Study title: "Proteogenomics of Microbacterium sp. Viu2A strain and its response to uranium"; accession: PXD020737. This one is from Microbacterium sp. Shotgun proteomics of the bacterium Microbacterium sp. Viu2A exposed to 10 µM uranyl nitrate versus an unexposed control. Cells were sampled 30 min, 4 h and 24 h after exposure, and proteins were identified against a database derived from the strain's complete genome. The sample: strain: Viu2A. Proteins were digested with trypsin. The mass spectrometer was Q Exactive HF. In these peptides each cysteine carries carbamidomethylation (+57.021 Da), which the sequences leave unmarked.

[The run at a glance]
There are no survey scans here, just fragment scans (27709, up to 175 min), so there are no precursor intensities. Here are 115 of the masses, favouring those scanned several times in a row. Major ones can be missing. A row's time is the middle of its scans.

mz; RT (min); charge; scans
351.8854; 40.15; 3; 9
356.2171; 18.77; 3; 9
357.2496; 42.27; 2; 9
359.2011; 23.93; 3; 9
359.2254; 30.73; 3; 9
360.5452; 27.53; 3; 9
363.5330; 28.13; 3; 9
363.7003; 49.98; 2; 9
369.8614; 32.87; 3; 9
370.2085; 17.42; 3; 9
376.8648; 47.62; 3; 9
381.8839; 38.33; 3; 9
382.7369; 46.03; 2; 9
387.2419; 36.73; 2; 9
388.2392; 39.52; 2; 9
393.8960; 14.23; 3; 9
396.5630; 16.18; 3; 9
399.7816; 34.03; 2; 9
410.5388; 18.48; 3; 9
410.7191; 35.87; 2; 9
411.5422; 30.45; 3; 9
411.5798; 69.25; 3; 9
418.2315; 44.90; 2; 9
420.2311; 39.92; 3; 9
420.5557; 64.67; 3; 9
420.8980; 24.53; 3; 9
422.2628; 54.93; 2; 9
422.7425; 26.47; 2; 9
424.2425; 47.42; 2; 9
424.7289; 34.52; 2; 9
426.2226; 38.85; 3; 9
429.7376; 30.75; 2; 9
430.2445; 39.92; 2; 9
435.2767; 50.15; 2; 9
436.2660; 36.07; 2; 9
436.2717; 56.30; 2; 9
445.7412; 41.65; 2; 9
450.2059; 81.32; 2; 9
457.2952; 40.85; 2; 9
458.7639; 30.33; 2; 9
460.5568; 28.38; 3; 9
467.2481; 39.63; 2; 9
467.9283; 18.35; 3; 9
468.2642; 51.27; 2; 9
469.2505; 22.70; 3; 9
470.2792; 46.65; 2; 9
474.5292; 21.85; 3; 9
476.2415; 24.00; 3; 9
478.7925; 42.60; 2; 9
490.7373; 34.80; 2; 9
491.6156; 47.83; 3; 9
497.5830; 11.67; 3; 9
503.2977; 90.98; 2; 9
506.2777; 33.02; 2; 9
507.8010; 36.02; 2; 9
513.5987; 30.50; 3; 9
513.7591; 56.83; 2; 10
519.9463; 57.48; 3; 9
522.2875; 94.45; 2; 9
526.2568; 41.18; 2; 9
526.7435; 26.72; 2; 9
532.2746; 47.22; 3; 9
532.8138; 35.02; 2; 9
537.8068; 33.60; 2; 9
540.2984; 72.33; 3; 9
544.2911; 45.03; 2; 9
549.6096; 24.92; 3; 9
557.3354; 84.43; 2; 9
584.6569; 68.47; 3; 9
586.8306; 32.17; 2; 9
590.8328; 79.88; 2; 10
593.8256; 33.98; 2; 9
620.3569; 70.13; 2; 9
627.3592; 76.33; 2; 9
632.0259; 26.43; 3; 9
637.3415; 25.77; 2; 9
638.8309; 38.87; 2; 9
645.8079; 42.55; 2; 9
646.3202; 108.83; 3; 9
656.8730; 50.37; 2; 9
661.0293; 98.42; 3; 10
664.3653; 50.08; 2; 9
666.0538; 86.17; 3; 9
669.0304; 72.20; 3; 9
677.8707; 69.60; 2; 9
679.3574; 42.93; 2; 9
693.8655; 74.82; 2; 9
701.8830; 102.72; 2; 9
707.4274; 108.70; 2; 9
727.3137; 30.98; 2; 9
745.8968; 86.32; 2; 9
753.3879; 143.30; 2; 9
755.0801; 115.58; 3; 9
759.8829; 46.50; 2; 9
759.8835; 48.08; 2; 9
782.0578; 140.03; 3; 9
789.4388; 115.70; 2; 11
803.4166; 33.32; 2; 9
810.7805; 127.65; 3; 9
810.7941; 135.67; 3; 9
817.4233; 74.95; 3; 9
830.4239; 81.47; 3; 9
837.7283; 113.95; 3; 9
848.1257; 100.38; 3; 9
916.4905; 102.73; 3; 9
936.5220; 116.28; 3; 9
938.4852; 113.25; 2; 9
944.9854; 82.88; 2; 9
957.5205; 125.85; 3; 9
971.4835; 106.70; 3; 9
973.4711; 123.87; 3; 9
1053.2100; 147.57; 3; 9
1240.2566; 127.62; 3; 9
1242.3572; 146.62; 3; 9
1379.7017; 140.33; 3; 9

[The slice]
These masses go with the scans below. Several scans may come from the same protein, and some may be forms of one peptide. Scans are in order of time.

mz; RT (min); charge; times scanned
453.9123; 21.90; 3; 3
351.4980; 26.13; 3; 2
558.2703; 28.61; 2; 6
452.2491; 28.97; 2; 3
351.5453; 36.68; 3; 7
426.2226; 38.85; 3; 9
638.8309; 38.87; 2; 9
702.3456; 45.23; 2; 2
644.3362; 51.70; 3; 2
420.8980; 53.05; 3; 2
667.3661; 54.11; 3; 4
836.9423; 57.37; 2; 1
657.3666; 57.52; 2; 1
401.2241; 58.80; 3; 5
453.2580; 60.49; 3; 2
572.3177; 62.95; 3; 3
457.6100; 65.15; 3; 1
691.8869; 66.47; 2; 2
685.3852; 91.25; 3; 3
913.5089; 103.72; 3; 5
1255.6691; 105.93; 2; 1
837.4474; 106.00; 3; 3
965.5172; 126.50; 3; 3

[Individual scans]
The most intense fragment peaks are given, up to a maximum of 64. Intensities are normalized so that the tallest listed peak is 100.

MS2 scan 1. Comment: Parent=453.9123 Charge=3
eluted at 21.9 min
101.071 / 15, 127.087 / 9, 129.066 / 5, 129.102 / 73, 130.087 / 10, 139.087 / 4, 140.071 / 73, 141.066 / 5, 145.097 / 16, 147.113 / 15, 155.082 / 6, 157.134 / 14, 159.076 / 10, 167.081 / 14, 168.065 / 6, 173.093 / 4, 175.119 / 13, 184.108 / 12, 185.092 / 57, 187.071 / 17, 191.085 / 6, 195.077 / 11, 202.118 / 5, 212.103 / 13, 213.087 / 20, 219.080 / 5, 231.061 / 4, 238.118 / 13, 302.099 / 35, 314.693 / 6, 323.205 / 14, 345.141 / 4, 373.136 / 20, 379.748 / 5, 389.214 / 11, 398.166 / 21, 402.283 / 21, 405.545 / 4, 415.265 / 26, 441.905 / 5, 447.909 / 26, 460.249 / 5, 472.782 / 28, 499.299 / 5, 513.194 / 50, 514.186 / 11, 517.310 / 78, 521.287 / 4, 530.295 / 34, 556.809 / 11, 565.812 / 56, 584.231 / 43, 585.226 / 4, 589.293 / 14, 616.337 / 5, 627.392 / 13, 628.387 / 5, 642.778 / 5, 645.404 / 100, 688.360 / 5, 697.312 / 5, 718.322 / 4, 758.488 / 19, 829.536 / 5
Best hit: QTADDAIKDRVK
Match confidence: 99%
Runners-up: nothing close
Assignments: a1 at 101.071; y1-H2O at 129.102; y1-NH3 at 130.087; internal TA-CO at 145.097; y1 at 147.113; internal TA-H2O at 155.082; internal AD-CO at 159.076; internal TA at 173.093; internal AD at 187.071; a2 at 202.118; b2-H2O at 212.103; b2-NH3 at 213.087; internal DD at 231.061; internal ADD at 302.099; y5-NH3++ at 314.693; y5++ at 323.205; internal ADDA at 373.136; y6++ at 379.748; b4-H2O at 398.166; y3 at 402.283; y7++ at 415.265; precursor-H2O+++ at 447.909; y8++ at 472.782; y4-H2O at 499.299; b5-H2O at 513.194; y4 at 517.310; y9-H2O++ at 521.287; y9++ at 530.295; y10-H2O++ at 556.809; y10++ at 565.812; b6-H2O at 584.231; y11++ at 616.337; y5-H2O at 627.392; y5 at 645.404; b7-H2O at 697.312; y6 at 758.488; y7 at 829.536

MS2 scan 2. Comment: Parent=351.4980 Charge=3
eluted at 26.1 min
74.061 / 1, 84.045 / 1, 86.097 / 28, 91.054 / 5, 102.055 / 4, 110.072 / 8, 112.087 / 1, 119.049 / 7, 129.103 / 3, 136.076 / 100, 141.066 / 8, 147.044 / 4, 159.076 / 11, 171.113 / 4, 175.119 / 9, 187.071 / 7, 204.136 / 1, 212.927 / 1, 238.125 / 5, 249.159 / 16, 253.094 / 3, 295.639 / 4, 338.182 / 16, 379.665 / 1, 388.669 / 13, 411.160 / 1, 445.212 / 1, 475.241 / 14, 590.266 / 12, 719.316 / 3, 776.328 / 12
Best hit: YLGEDHYR
Match confidence: 99%
Runners-up: nothing close
Assignments: E-H2O immonium at 84.045; L/I immonium at 86.097; E immonium at 102.055; H immonium at 110.072; R-NH3 immonium at 112.087; Y immonium at 136.076; internal GE-CO at 159.076; internal LG at 171.113; y1 at 175.119; internal GE at 187.071; y3++ at 238.125; a2 at 249.159; internal DH at 253.094; y4++ at 295.639; y2 at 338.182; y6-H2O++ at 379.665; y6++ at 388.669; y7++ at 445.212; y3 at 475.241; y4 at 590.266; y5 at 719.316; y6 at 776.328

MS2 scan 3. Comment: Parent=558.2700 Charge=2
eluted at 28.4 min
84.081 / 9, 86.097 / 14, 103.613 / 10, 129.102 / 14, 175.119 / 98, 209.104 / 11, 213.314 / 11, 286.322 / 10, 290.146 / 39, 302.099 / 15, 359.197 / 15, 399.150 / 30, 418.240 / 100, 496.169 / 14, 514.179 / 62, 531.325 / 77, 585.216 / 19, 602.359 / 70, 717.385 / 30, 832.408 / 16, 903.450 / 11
Best hit: [Gln->pyro-Glu]-QTADDAIKDR
Match confidence: 99%
Runners-up: nothing close
Assignments: K-NH3 immonium at 84.081; L/I immonium at 86.097; y1 at 175.119; y2 at 290.146; internal ADD at 302.099; y6++ at 359.197; b4 at 399.150; y3 at 418.240; b5-H2O at 496.169; b5 at 514.179; y4 at 531.325; b6 at 585.216; y5 at 602.359; y6 at 717.385; y7 at 832.408; y8 at 903.450

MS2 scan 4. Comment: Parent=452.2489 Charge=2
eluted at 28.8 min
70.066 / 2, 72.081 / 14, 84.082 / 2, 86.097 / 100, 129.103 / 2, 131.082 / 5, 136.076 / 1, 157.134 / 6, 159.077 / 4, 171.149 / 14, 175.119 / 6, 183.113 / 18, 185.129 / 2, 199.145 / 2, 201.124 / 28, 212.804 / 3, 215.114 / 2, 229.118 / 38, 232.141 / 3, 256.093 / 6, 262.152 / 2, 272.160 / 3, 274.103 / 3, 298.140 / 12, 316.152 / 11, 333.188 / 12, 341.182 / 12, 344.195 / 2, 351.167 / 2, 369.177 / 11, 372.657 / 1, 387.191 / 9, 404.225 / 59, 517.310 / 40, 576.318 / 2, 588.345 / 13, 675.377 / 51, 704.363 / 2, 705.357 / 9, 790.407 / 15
Best hit: LDSAIATGR
Match confidence: 99%
Runners-up: nothing close
Assignments: L/I immonium at 86.097; internal SA-CO at 131.082; internal AI-CO at 157.134; internal SA at 159.077; y1 at 175.119; internal AI at 185.129; a2 at 201.124; y2-NH3 at 215.114; b2 at 229.118; y2 at 232.141; internal DSA-H2O at 256.093; internal SAI at 272.160; internal DSA at 274.103; b3-H2O at 298.140; b3 at 316.152; y3 at 333.188; b4-H2O at 369.177; b4 at 387.191; y4 at 404.225; y5 at 517.310; y6 at 588.345; y7 at 675.377; y8 at 790.407

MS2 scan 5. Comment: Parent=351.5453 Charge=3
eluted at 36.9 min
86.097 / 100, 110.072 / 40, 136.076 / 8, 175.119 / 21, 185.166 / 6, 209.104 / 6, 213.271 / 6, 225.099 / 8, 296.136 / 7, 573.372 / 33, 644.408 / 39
Best hit: LASHAATLLR
Match confidence: 90%
Runners-up: nothing close
Assignments: L/I immonium at 86.097; H immonium at 110.072; y1 at 175.119; internal HA at 209.104; internal SH at 225.099; internal ASH at 296.136; y5 at 573.372; y6 at 644.408

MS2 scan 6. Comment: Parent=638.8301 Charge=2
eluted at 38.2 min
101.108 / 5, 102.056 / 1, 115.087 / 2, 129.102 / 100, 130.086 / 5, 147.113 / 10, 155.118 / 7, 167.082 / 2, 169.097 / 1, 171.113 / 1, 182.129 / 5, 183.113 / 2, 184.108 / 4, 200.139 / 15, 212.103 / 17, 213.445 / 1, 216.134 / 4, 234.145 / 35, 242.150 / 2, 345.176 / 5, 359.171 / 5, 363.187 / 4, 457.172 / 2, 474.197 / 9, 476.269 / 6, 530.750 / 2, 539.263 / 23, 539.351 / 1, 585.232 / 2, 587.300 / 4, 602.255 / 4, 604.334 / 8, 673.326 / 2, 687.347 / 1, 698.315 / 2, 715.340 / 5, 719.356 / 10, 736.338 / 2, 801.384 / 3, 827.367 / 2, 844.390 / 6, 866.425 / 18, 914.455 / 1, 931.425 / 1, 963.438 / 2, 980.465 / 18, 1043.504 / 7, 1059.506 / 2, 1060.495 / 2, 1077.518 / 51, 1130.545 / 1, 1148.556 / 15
Best hit: KAPNFDQLESK
Match confidence: 99%
Runners-up: nothing close
Assignments: a1 at 101.108; E immonium at 102.056; y1-H2O at 129.102; y1-NH3 at 130.086; y1 at 147.113; internal AP at 169.097; b2-H2O at 182.129; b2-NH3 at 183.113; internal PN-CO at 184.108; b2 at 200.139; internal PN at 212.103; y2-H2O at 216.134; y2 at 234.145; internal QL at 242.150; y3-H2O at 345.176; internal PNF at 359.171; y3 at 363.187; internal PNFD at 474.197; y4 at 476.269; y9-NH3++ at 530.750; y9++ at 539.263; y5-NH3 at 587.300; internal PNFDQ at 602.255; y5 at 604.334; b6 at 673.326; internal PNFDQL at 715.340; y6 at 719.356; b7 at 801.384; y7 at 866.425; y8-NH3 at 963.438; y8 at 980.465; b9 at 1043.504; y9-H2O at 1059.506; y9-NH3 at 1060.495; y9 at 1077.518; b10 at 1130.545; y10 at 1148.556

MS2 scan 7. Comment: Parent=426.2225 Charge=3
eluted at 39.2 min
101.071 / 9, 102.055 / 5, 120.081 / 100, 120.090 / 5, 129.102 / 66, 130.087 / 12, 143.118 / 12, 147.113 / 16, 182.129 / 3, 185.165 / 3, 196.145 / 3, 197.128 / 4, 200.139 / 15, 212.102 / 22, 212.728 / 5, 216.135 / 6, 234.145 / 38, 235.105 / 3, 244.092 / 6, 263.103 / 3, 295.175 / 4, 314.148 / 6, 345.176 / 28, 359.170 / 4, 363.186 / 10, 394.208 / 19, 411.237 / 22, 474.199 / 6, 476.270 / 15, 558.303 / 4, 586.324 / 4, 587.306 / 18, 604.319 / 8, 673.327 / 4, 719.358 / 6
Same neutral mass as scan 6, in a different charge state. Shared peaks include that scan's b2, b6, y1, y2, y3, y4 and y6.
Best hit: KAPNFDQLESK
Match confidence: 99%
Runners-up: nothing close
Assignments: Q immonium at 101.071; E immonium at 102.055; F immonium at 120.081; y1-H2O at 129.102; y1-NH3 at 130.087; y1 at 147.113; b2-H2O at 182.129; b2 at 200.139; internal PN at 212.102; y2-H2O at 216.135; y2 at 234.145; internal FD-CO at 235.105; internal DQ at 244.092; internal FD at 263.103; y3-H2O at 345.176; internal PNF at 359.170; y3 at 363.186; b4-NH3 at 394.208; b4 at 411.237; internal PNFD at 474.199; y4 at 476.270; b5 at 558.303; y5-H2O at 586.324; y5-NH3 at 587.306; b6 at 673.327; y6 at 719.358

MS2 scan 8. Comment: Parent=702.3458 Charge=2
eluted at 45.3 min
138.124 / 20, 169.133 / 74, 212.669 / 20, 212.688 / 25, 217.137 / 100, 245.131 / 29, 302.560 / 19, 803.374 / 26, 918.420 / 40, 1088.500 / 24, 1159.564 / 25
Best hit: IMAGLDTPSNGEAK
Match confidence: 90%
Runners-up: nothing close
Assignments: a2 at 217.137; b2 at 245.131; y8 at 803.374; y9 at 918.420; y11 at 1088.500; y12 at 1159.564

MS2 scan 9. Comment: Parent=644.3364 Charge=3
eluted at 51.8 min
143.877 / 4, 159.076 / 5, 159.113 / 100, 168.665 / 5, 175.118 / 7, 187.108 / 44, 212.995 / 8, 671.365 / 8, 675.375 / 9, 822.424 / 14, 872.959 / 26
Best hit: SVTGSGTPGQRLDSAIATGR
Match confidence: 90%
Runners-up: nothing close
Assignments: internal TG at 159.076; a2 at 159.113; y1 at 175.118; b2 at 187.108; y13++ at 671.365; y7 at 675.375; y17++ at 822.424

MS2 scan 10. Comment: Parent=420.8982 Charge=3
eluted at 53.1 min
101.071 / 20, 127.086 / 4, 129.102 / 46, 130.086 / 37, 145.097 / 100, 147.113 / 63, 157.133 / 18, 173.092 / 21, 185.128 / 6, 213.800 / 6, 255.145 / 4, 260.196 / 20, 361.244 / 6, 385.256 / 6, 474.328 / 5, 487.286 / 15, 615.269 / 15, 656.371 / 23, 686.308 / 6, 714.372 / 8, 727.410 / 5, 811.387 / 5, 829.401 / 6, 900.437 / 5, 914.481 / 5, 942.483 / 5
Best hit: TADLRDDITLK
Match confidence: 99%
Runners-up: nothing close
Assignments: y1-H2O at 129.102; y1-NH3 at 130.086; a2 at 145.097; y1 at 147.113; b2 at 173.092; y2 at 260.196; y3 at 361.244; y4 at 474.328; y8++ at 487.286; b8 at 900.437

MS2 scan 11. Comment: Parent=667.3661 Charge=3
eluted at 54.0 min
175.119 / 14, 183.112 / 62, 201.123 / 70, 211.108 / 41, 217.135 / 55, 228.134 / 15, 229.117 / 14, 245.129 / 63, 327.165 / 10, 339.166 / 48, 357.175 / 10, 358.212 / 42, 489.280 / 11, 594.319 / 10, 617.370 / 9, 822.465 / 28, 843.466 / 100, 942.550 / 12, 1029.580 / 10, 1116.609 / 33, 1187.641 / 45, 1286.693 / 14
Best hit: EVQPFLVASSVPEKGKER
Match confidence: 99%
Runners-up: nothing close
Assignments: y1 at 175.119; a2 at 201.123; b2-H2O at 211.108; internal PF-CO at 217.135; internal VQ at 228.134; b2 at 229.117; internal PF at 245.129; b3-H2O at 339.166; b3 at 357.175; internal PFL at 358.212; y4 at 489.280; y11++ at 594.319; y5 at 617.370; y15++ at 822.465; y7 at 843.466; y8 at 942.550; y9 at 1029.580; y10 at 1116.609; y11 at 1187.641; y12 at 1286.693

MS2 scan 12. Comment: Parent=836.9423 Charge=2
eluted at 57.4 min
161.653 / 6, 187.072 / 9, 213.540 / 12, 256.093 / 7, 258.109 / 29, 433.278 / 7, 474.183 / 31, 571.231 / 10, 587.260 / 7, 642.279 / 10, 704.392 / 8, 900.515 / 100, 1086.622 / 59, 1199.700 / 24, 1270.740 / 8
Best hit: DTGEAISVPVGDVTKGK
Match confidence: 90%
Runners-up: nothing close
Assignments: internal GE at 187.072; b3-H2O at 256.093; internal GEA at 258.109; y4 at 433.278; b5 at 474.183; b6 at 587.260; y7 at 704.392; y9 at 900.515; y11 at 1086.622; y12 at 1199.700; y13 at 1270.740

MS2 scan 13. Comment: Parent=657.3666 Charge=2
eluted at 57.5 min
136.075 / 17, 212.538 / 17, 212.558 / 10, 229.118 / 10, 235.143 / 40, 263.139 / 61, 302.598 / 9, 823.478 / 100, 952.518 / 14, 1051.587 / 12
Best hit: YVVEPAPGIAAAR
Match confidence: 90%
Runners-up: nothing close
Assignments: Y immonium at 136.075; internal VE at 229.118; a2 at 235.143; b2 at 263.139; y9 at 823.478; y10 at 952.518; y11 at 1051.587

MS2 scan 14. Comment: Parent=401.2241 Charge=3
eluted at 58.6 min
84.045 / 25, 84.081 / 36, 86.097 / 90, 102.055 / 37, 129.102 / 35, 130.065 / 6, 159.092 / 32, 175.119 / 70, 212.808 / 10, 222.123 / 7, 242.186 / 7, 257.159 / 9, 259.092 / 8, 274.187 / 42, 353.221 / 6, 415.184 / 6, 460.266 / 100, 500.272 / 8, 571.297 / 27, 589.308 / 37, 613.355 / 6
Best hit: LKEELEWVR
Match confidence: 99%
Runners-up: nothing close
Assignments: E-H2O immonium at 84.045; K-NH3 immonium at 84.081; L/I immonium at 86.097; E immonium at 102.055; W immonium at 159.092; y1 at 175.119; y3-NH3++ at 222.123; b2 at 242.186; y2-NH3 at 257.159; internal EE at 259.092; y2 at 274.187; b3-H2O at 353.221; y3 at 460.266; b4 at 500.272; y4-H2O at 571.297; y4 at 589.308; b5 at 613.355

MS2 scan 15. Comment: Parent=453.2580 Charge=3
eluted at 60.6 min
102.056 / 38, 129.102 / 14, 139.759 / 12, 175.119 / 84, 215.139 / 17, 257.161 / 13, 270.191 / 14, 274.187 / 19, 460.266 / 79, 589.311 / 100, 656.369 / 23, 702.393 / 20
Relative to scan 14, the neutral mass is about 156.10 Da heavier. Recurring here: scan 14's y1, y2, y3 and y4. Shifted by that mass: that scan's b4 to 656.369 (b5 here).
Best hit: RLKEELEWVR
Match confidence: 99%
Runners-up: nothing close
Assignments: E immonium at 102.056; y1 at 175.119; y2-NH3 at 257.161; b2 at 270.191; y2 at 274.187; y3 at 460.266; y4 at 589.311; b5 at 656.369; y5 at 702.393

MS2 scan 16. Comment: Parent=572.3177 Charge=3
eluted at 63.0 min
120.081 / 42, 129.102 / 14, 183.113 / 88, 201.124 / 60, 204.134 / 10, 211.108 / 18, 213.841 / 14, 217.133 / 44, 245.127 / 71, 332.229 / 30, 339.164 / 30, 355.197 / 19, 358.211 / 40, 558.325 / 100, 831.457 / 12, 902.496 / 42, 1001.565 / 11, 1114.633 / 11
Compared with scan 11, this peptide measures about 285.15 Da lighter. Moved by the same mass: scan 11's y4 to 204.134 (y2 here), y5 to 332.229 (y3 here), y7 to 558.325 (y5 here), y10 to 831.457 (y8 here), y11 to 902.496 (y9 here).
Best hit: EVQPFLVASSVPEKGK
Match confidence: 90%
Runners-up: nothing close
Assignments: F immonium at 120.081; y1-H2O at 129.102; a2 at 201.124; y2 at 204.134; b2-H2O at 211.108; internal PF-CO at 217.133; internal PF at 245.127; y3 at 332.229; b3-H2O at 339.164; internal PEK at 355.197; internal PFL at 358.211; y5 at 558.325; y8 at 831.457; y9 at 902.496; y10 at 1001.565

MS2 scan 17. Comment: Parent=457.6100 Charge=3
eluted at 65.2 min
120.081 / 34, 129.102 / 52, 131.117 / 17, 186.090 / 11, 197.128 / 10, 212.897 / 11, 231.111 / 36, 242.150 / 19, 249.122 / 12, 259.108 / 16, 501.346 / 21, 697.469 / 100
Best hit: EFGVLQPVVVRK
Match confidence: 60%
Runners-up: something else (confidence 40%)
Assignments: F immonium at 120.081; y1-H2O at 129.102; internal PV at 197.128; internal LQ at 242.150; a2 at 249.122; b2-H2O at 259.108; y4 at 501.346; y6 at 697.469

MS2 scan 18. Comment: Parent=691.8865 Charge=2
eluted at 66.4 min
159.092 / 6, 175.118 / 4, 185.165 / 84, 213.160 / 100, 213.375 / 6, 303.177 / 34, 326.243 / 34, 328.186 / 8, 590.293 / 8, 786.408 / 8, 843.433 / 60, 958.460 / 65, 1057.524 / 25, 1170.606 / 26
Best hit: IVLVDGPVTADGAR
Match confidence: 99%
Runners-up: nothing close
Assignments: y1 at 175.118; a2 at 185.165; b2 at 213.160; y3 at 303.177; b3 at 326.243; internal LVD at 328.186; y6 at 590.293; y8 at 786.408; y9 at 843.433; y10 at 958.460; y11 at 1057.524; y12 at 1170.606

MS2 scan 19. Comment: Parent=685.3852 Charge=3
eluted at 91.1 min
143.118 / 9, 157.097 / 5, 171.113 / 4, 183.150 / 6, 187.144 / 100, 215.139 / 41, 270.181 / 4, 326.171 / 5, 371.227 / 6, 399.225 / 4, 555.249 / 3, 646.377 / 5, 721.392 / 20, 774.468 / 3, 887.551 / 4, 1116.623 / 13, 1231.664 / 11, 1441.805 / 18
Best hit: TIVGLEPLDGGDLKIGETVK
Match confidence: 90%
Runners-up: nothing close
Assignments: internal GL-CO at 143.118; internal VG at 157.097; internal GL at 171.113; a2 at 187.144; b2 at 215.139; internal IVG at 270.181; internal PLD at 326.171; b4 at 371.227; internal VGLE at 399.225; y6 at 646.377; y14++ at 721.392; y7 at 774.468; y8 at 887.551; y11 at 1116.623; y12 at 1231.664; y14 at 1441.805

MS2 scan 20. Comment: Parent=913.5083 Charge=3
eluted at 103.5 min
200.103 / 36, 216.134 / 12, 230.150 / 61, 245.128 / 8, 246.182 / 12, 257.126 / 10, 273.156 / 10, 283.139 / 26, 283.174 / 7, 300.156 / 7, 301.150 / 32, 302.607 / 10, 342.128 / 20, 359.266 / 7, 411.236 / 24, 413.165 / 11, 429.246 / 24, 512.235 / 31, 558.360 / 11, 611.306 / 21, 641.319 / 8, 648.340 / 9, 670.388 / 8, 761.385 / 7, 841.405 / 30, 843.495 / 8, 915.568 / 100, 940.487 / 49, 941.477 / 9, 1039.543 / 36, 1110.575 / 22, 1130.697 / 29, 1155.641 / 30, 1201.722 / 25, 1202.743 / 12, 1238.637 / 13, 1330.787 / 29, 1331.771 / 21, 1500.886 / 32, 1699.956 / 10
Best hit: AGATKPDEAVVAQGLEASKPFIAQLVK
Match confidence: 99%
Runners-up: nothing close
Assignments: b3 at 200.103; internal SK at 216.134; internal TK at 230.150; internal PF at 245.128; y2 at 246.182; internal AQG at 257.126; a4 at 273.156; b4-H2O at 283.139; internal EAV at 300.156; b4 at 301.150; internal PDE at 342.128; y3 at 359.266; b5-H2O at 411.236; internal PDEA at 413.165; b5 at 429.246; internal PDEAV at 512.235; y5 at 558.360; b13-NH3++ at 611.306; b7 at 641.319; b14++ at 648.340; internal PFIAQL at 670.388; b9 at 841.405; y8 at 915.568; b10 at 940.487; b11 at 1039.543; b12 at 1110.575; y10 at 1130.697; y22++ at 1155.641; y11 at 1201.722; b13 at 1238.637; y12 at 1330.787; y14 at 1500.886; y16 at 1699.956

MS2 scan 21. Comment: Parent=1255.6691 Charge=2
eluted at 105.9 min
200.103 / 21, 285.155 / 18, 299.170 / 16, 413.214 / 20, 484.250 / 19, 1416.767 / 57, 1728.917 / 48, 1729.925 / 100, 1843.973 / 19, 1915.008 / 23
Best hit: AQVNAIANPTNPEIGEQFLGTVVK
Match confidence: 90%
Runners-up: nothing close
Assignments: b2 at 200.103; internal VNA at 285.155; b3 at 299.170; b4 at 413.214; b5 at 484.250; y13 at 1416.767; y16 at 1728.917; y16 13C at 1729.925

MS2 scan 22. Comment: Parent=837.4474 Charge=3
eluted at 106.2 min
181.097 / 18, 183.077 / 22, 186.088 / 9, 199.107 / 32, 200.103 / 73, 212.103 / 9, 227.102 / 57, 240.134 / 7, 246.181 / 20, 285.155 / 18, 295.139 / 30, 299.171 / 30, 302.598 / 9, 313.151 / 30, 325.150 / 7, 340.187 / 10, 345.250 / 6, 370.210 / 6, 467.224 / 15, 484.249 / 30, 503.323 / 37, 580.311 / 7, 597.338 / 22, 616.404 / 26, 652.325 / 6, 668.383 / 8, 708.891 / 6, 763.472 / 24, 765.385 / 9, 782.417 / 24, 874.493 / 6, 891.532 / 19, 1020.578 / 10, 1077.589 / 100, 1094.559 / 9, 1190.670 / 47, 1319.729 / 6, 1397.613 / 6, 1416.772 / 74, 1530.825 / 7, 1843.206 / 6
The same neutral mass as scan 21, in a different charge state and at about the same time. The peaks in common include that scan's b2, b3, b5 and y13.
Best hit: AQVNAIANPTNPEIGEQFLGTVVK
Match confidence: 99%
Runners-up: nothing close
Assignments: internal PT-H2O at 181.097; b2-NH3 at 183.077; internal NA at 186.088; internal PT at 199.107; b2 at 200.103; internal NP at 212.103; internal PE at 227.102; y2 at 246.181; internal VNA at 285.155; internal NPT-H2O at 295.139; b3 at 299.171; internal NPT at 313.151; internal PEI at 340.187; y3 at 345.250; internal NAIA at 370.210; b5-NH3 at 467.224; b5 at 484.249; y5 at 503.323; b6-NH3 at 580.311; b6 at 597.338; y6 at 616.404; b7 at 668.383; y13++ at 708.891; y7 at 763.472; b8-NH3 at 765.385; b8 at 782.417; y8-NH3 at 874.493; y8 at 891.532; y9 at 1020.578; y10 at 1077.589; b11 at 1094.559; y11 at 1190.670; y12 at 1319.729; y13 at 1416.772; y14 at 1530.825

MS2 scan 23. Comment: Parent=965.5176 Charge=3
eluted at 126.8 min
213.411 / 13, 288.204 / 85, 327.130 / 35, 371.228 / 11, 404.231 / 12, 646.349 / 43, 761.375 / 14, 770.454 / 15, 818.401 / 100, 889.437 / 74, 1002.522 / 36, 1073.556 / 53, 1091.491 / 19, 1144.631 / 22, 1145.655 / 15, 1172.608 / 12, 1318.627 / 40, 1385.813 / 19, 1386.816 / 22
Best hit: VTVAVGSRPGADALLDEAVALAGDSGVDLR
Match confidence: 90%
Runners-up: nothing close
Assignments: y2 at 288.204; b4 at 371.228; y6 at 646.349; y7 at 761.375; b8 at 770.454; y8 at 818.401; y9 at 889.437; y10 at 1002.522; y11 at 1073.556; y12 at 1172.608

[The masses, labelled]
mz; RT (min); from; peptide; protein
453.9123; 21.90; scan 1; QTADDAIKDRVK; pnp
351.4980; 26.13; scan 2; YLGEDHYR; atpD
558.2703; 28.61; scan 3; [Gln->pyro-Glu]-QTADDAIKDR; pnp
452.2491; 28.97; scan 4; LDSAIATGR; Protoporphyrinogen oxidase (A0AAD3ZYL8)
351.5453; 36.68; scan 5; LASHAATLLR; rplM
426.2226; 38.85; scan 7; KAPNFDQLESK; atpD
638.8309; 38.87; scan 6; KAPNFDQLESK; atpD
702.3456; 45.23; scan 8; IMAGLDTPSNGEAK; ettA
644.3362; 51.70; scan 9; SVTGSGTPGQRLDSAIATGR; Protoporphyrinogen oxidase (A0AAD3ZYL8)
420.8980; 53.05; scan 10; TADLRDDITLK; glnA
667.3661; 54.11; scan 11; EVQPFLVASSVPEKGKER; Succinate dehydrogenase iron-sulfur subunit (A0ACD4B9V7)
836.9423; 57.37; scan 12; DTGEAISVPVGDVTKGK; atpD
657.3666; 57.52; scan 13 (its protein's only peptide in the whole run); YVVEPAPGIAAAR; Glycosyltransferase 2-like domain-containing protein (A0A4Y4B7K1) (rests on one peptide)
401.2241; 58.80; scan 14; LKEELEWVR; ettA
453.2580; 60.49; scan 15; RLKEELEWVR; ettA
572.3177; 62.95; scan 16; EVQPFLVASSVPEKGK; Succinate dehydrogenase iron-sulfur subunit (A0ACD4B9V7)
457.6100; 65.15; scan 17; EFGVLQPVVVRK (uncertain); parB, if the peptide is right
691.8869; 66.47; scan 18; IVLVDGPVTADGAR; dapD
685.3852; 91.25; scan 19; TIVGLEPLDGGDLKIGETVK; ettA
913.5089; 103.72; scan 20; AGATKPDEAVVAQGLEASKPFIAQLVK; pnp
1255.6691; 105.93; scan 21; AQVNAIANPTNPEIGEQFLGTVVK; pnp
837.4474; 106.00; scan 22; AQVNAIANPTNPEIGEQFLGTVVK; pnp
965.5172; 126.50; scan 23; VTVAVGSRPGADALLDEAVALAGDSGVDLR; Universal stress protein (A0ACD4B3Q7)

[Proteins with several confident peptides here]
- Scans 1, 3, 20, 21 and 22: 4 peptides of Polyribonucleotide nucleotidyltransferase (pnp, A0A4Y4B6L8, Microbacterium maritypicum). These scans cover residues 226-252, 303-314 and 654-677 of its 758 residues.
- Scans 2, 6, 7 and 12: 3 peptides of F0F1 ATP synthase subunit beta (atpD, A0ACD4B2A3, Microbacterium maritypicum). These scans cover residues 87-103, 131-141 and 368-375 of its 484 residues.
- Scans 4 and 9: 2 peptides of Protoporphyrinogen oxidase (F6W70_01310, A0AAD3ZYL8, Microbacterium maritypicum). These scans cover residues 74-93 of its 150 residues.
- Scans 8, 14, 15 and 19: 4 peptides of Energy-dependent translational throttle protein EttA (ettA, A0ACD4B1E5, Microbacterium maritypicum). These scans cover residues 50-63, 266-275 and 367-386 of its 559 residues.
- Scans 11 and 16: 2 peptides of Succinate dehydrogenase iron-sulfur subunit (NMQ05_06185, A0ACD4B9V7, Microbacterium maritypicum). These scans cover residues 134-151 of its 255 residues.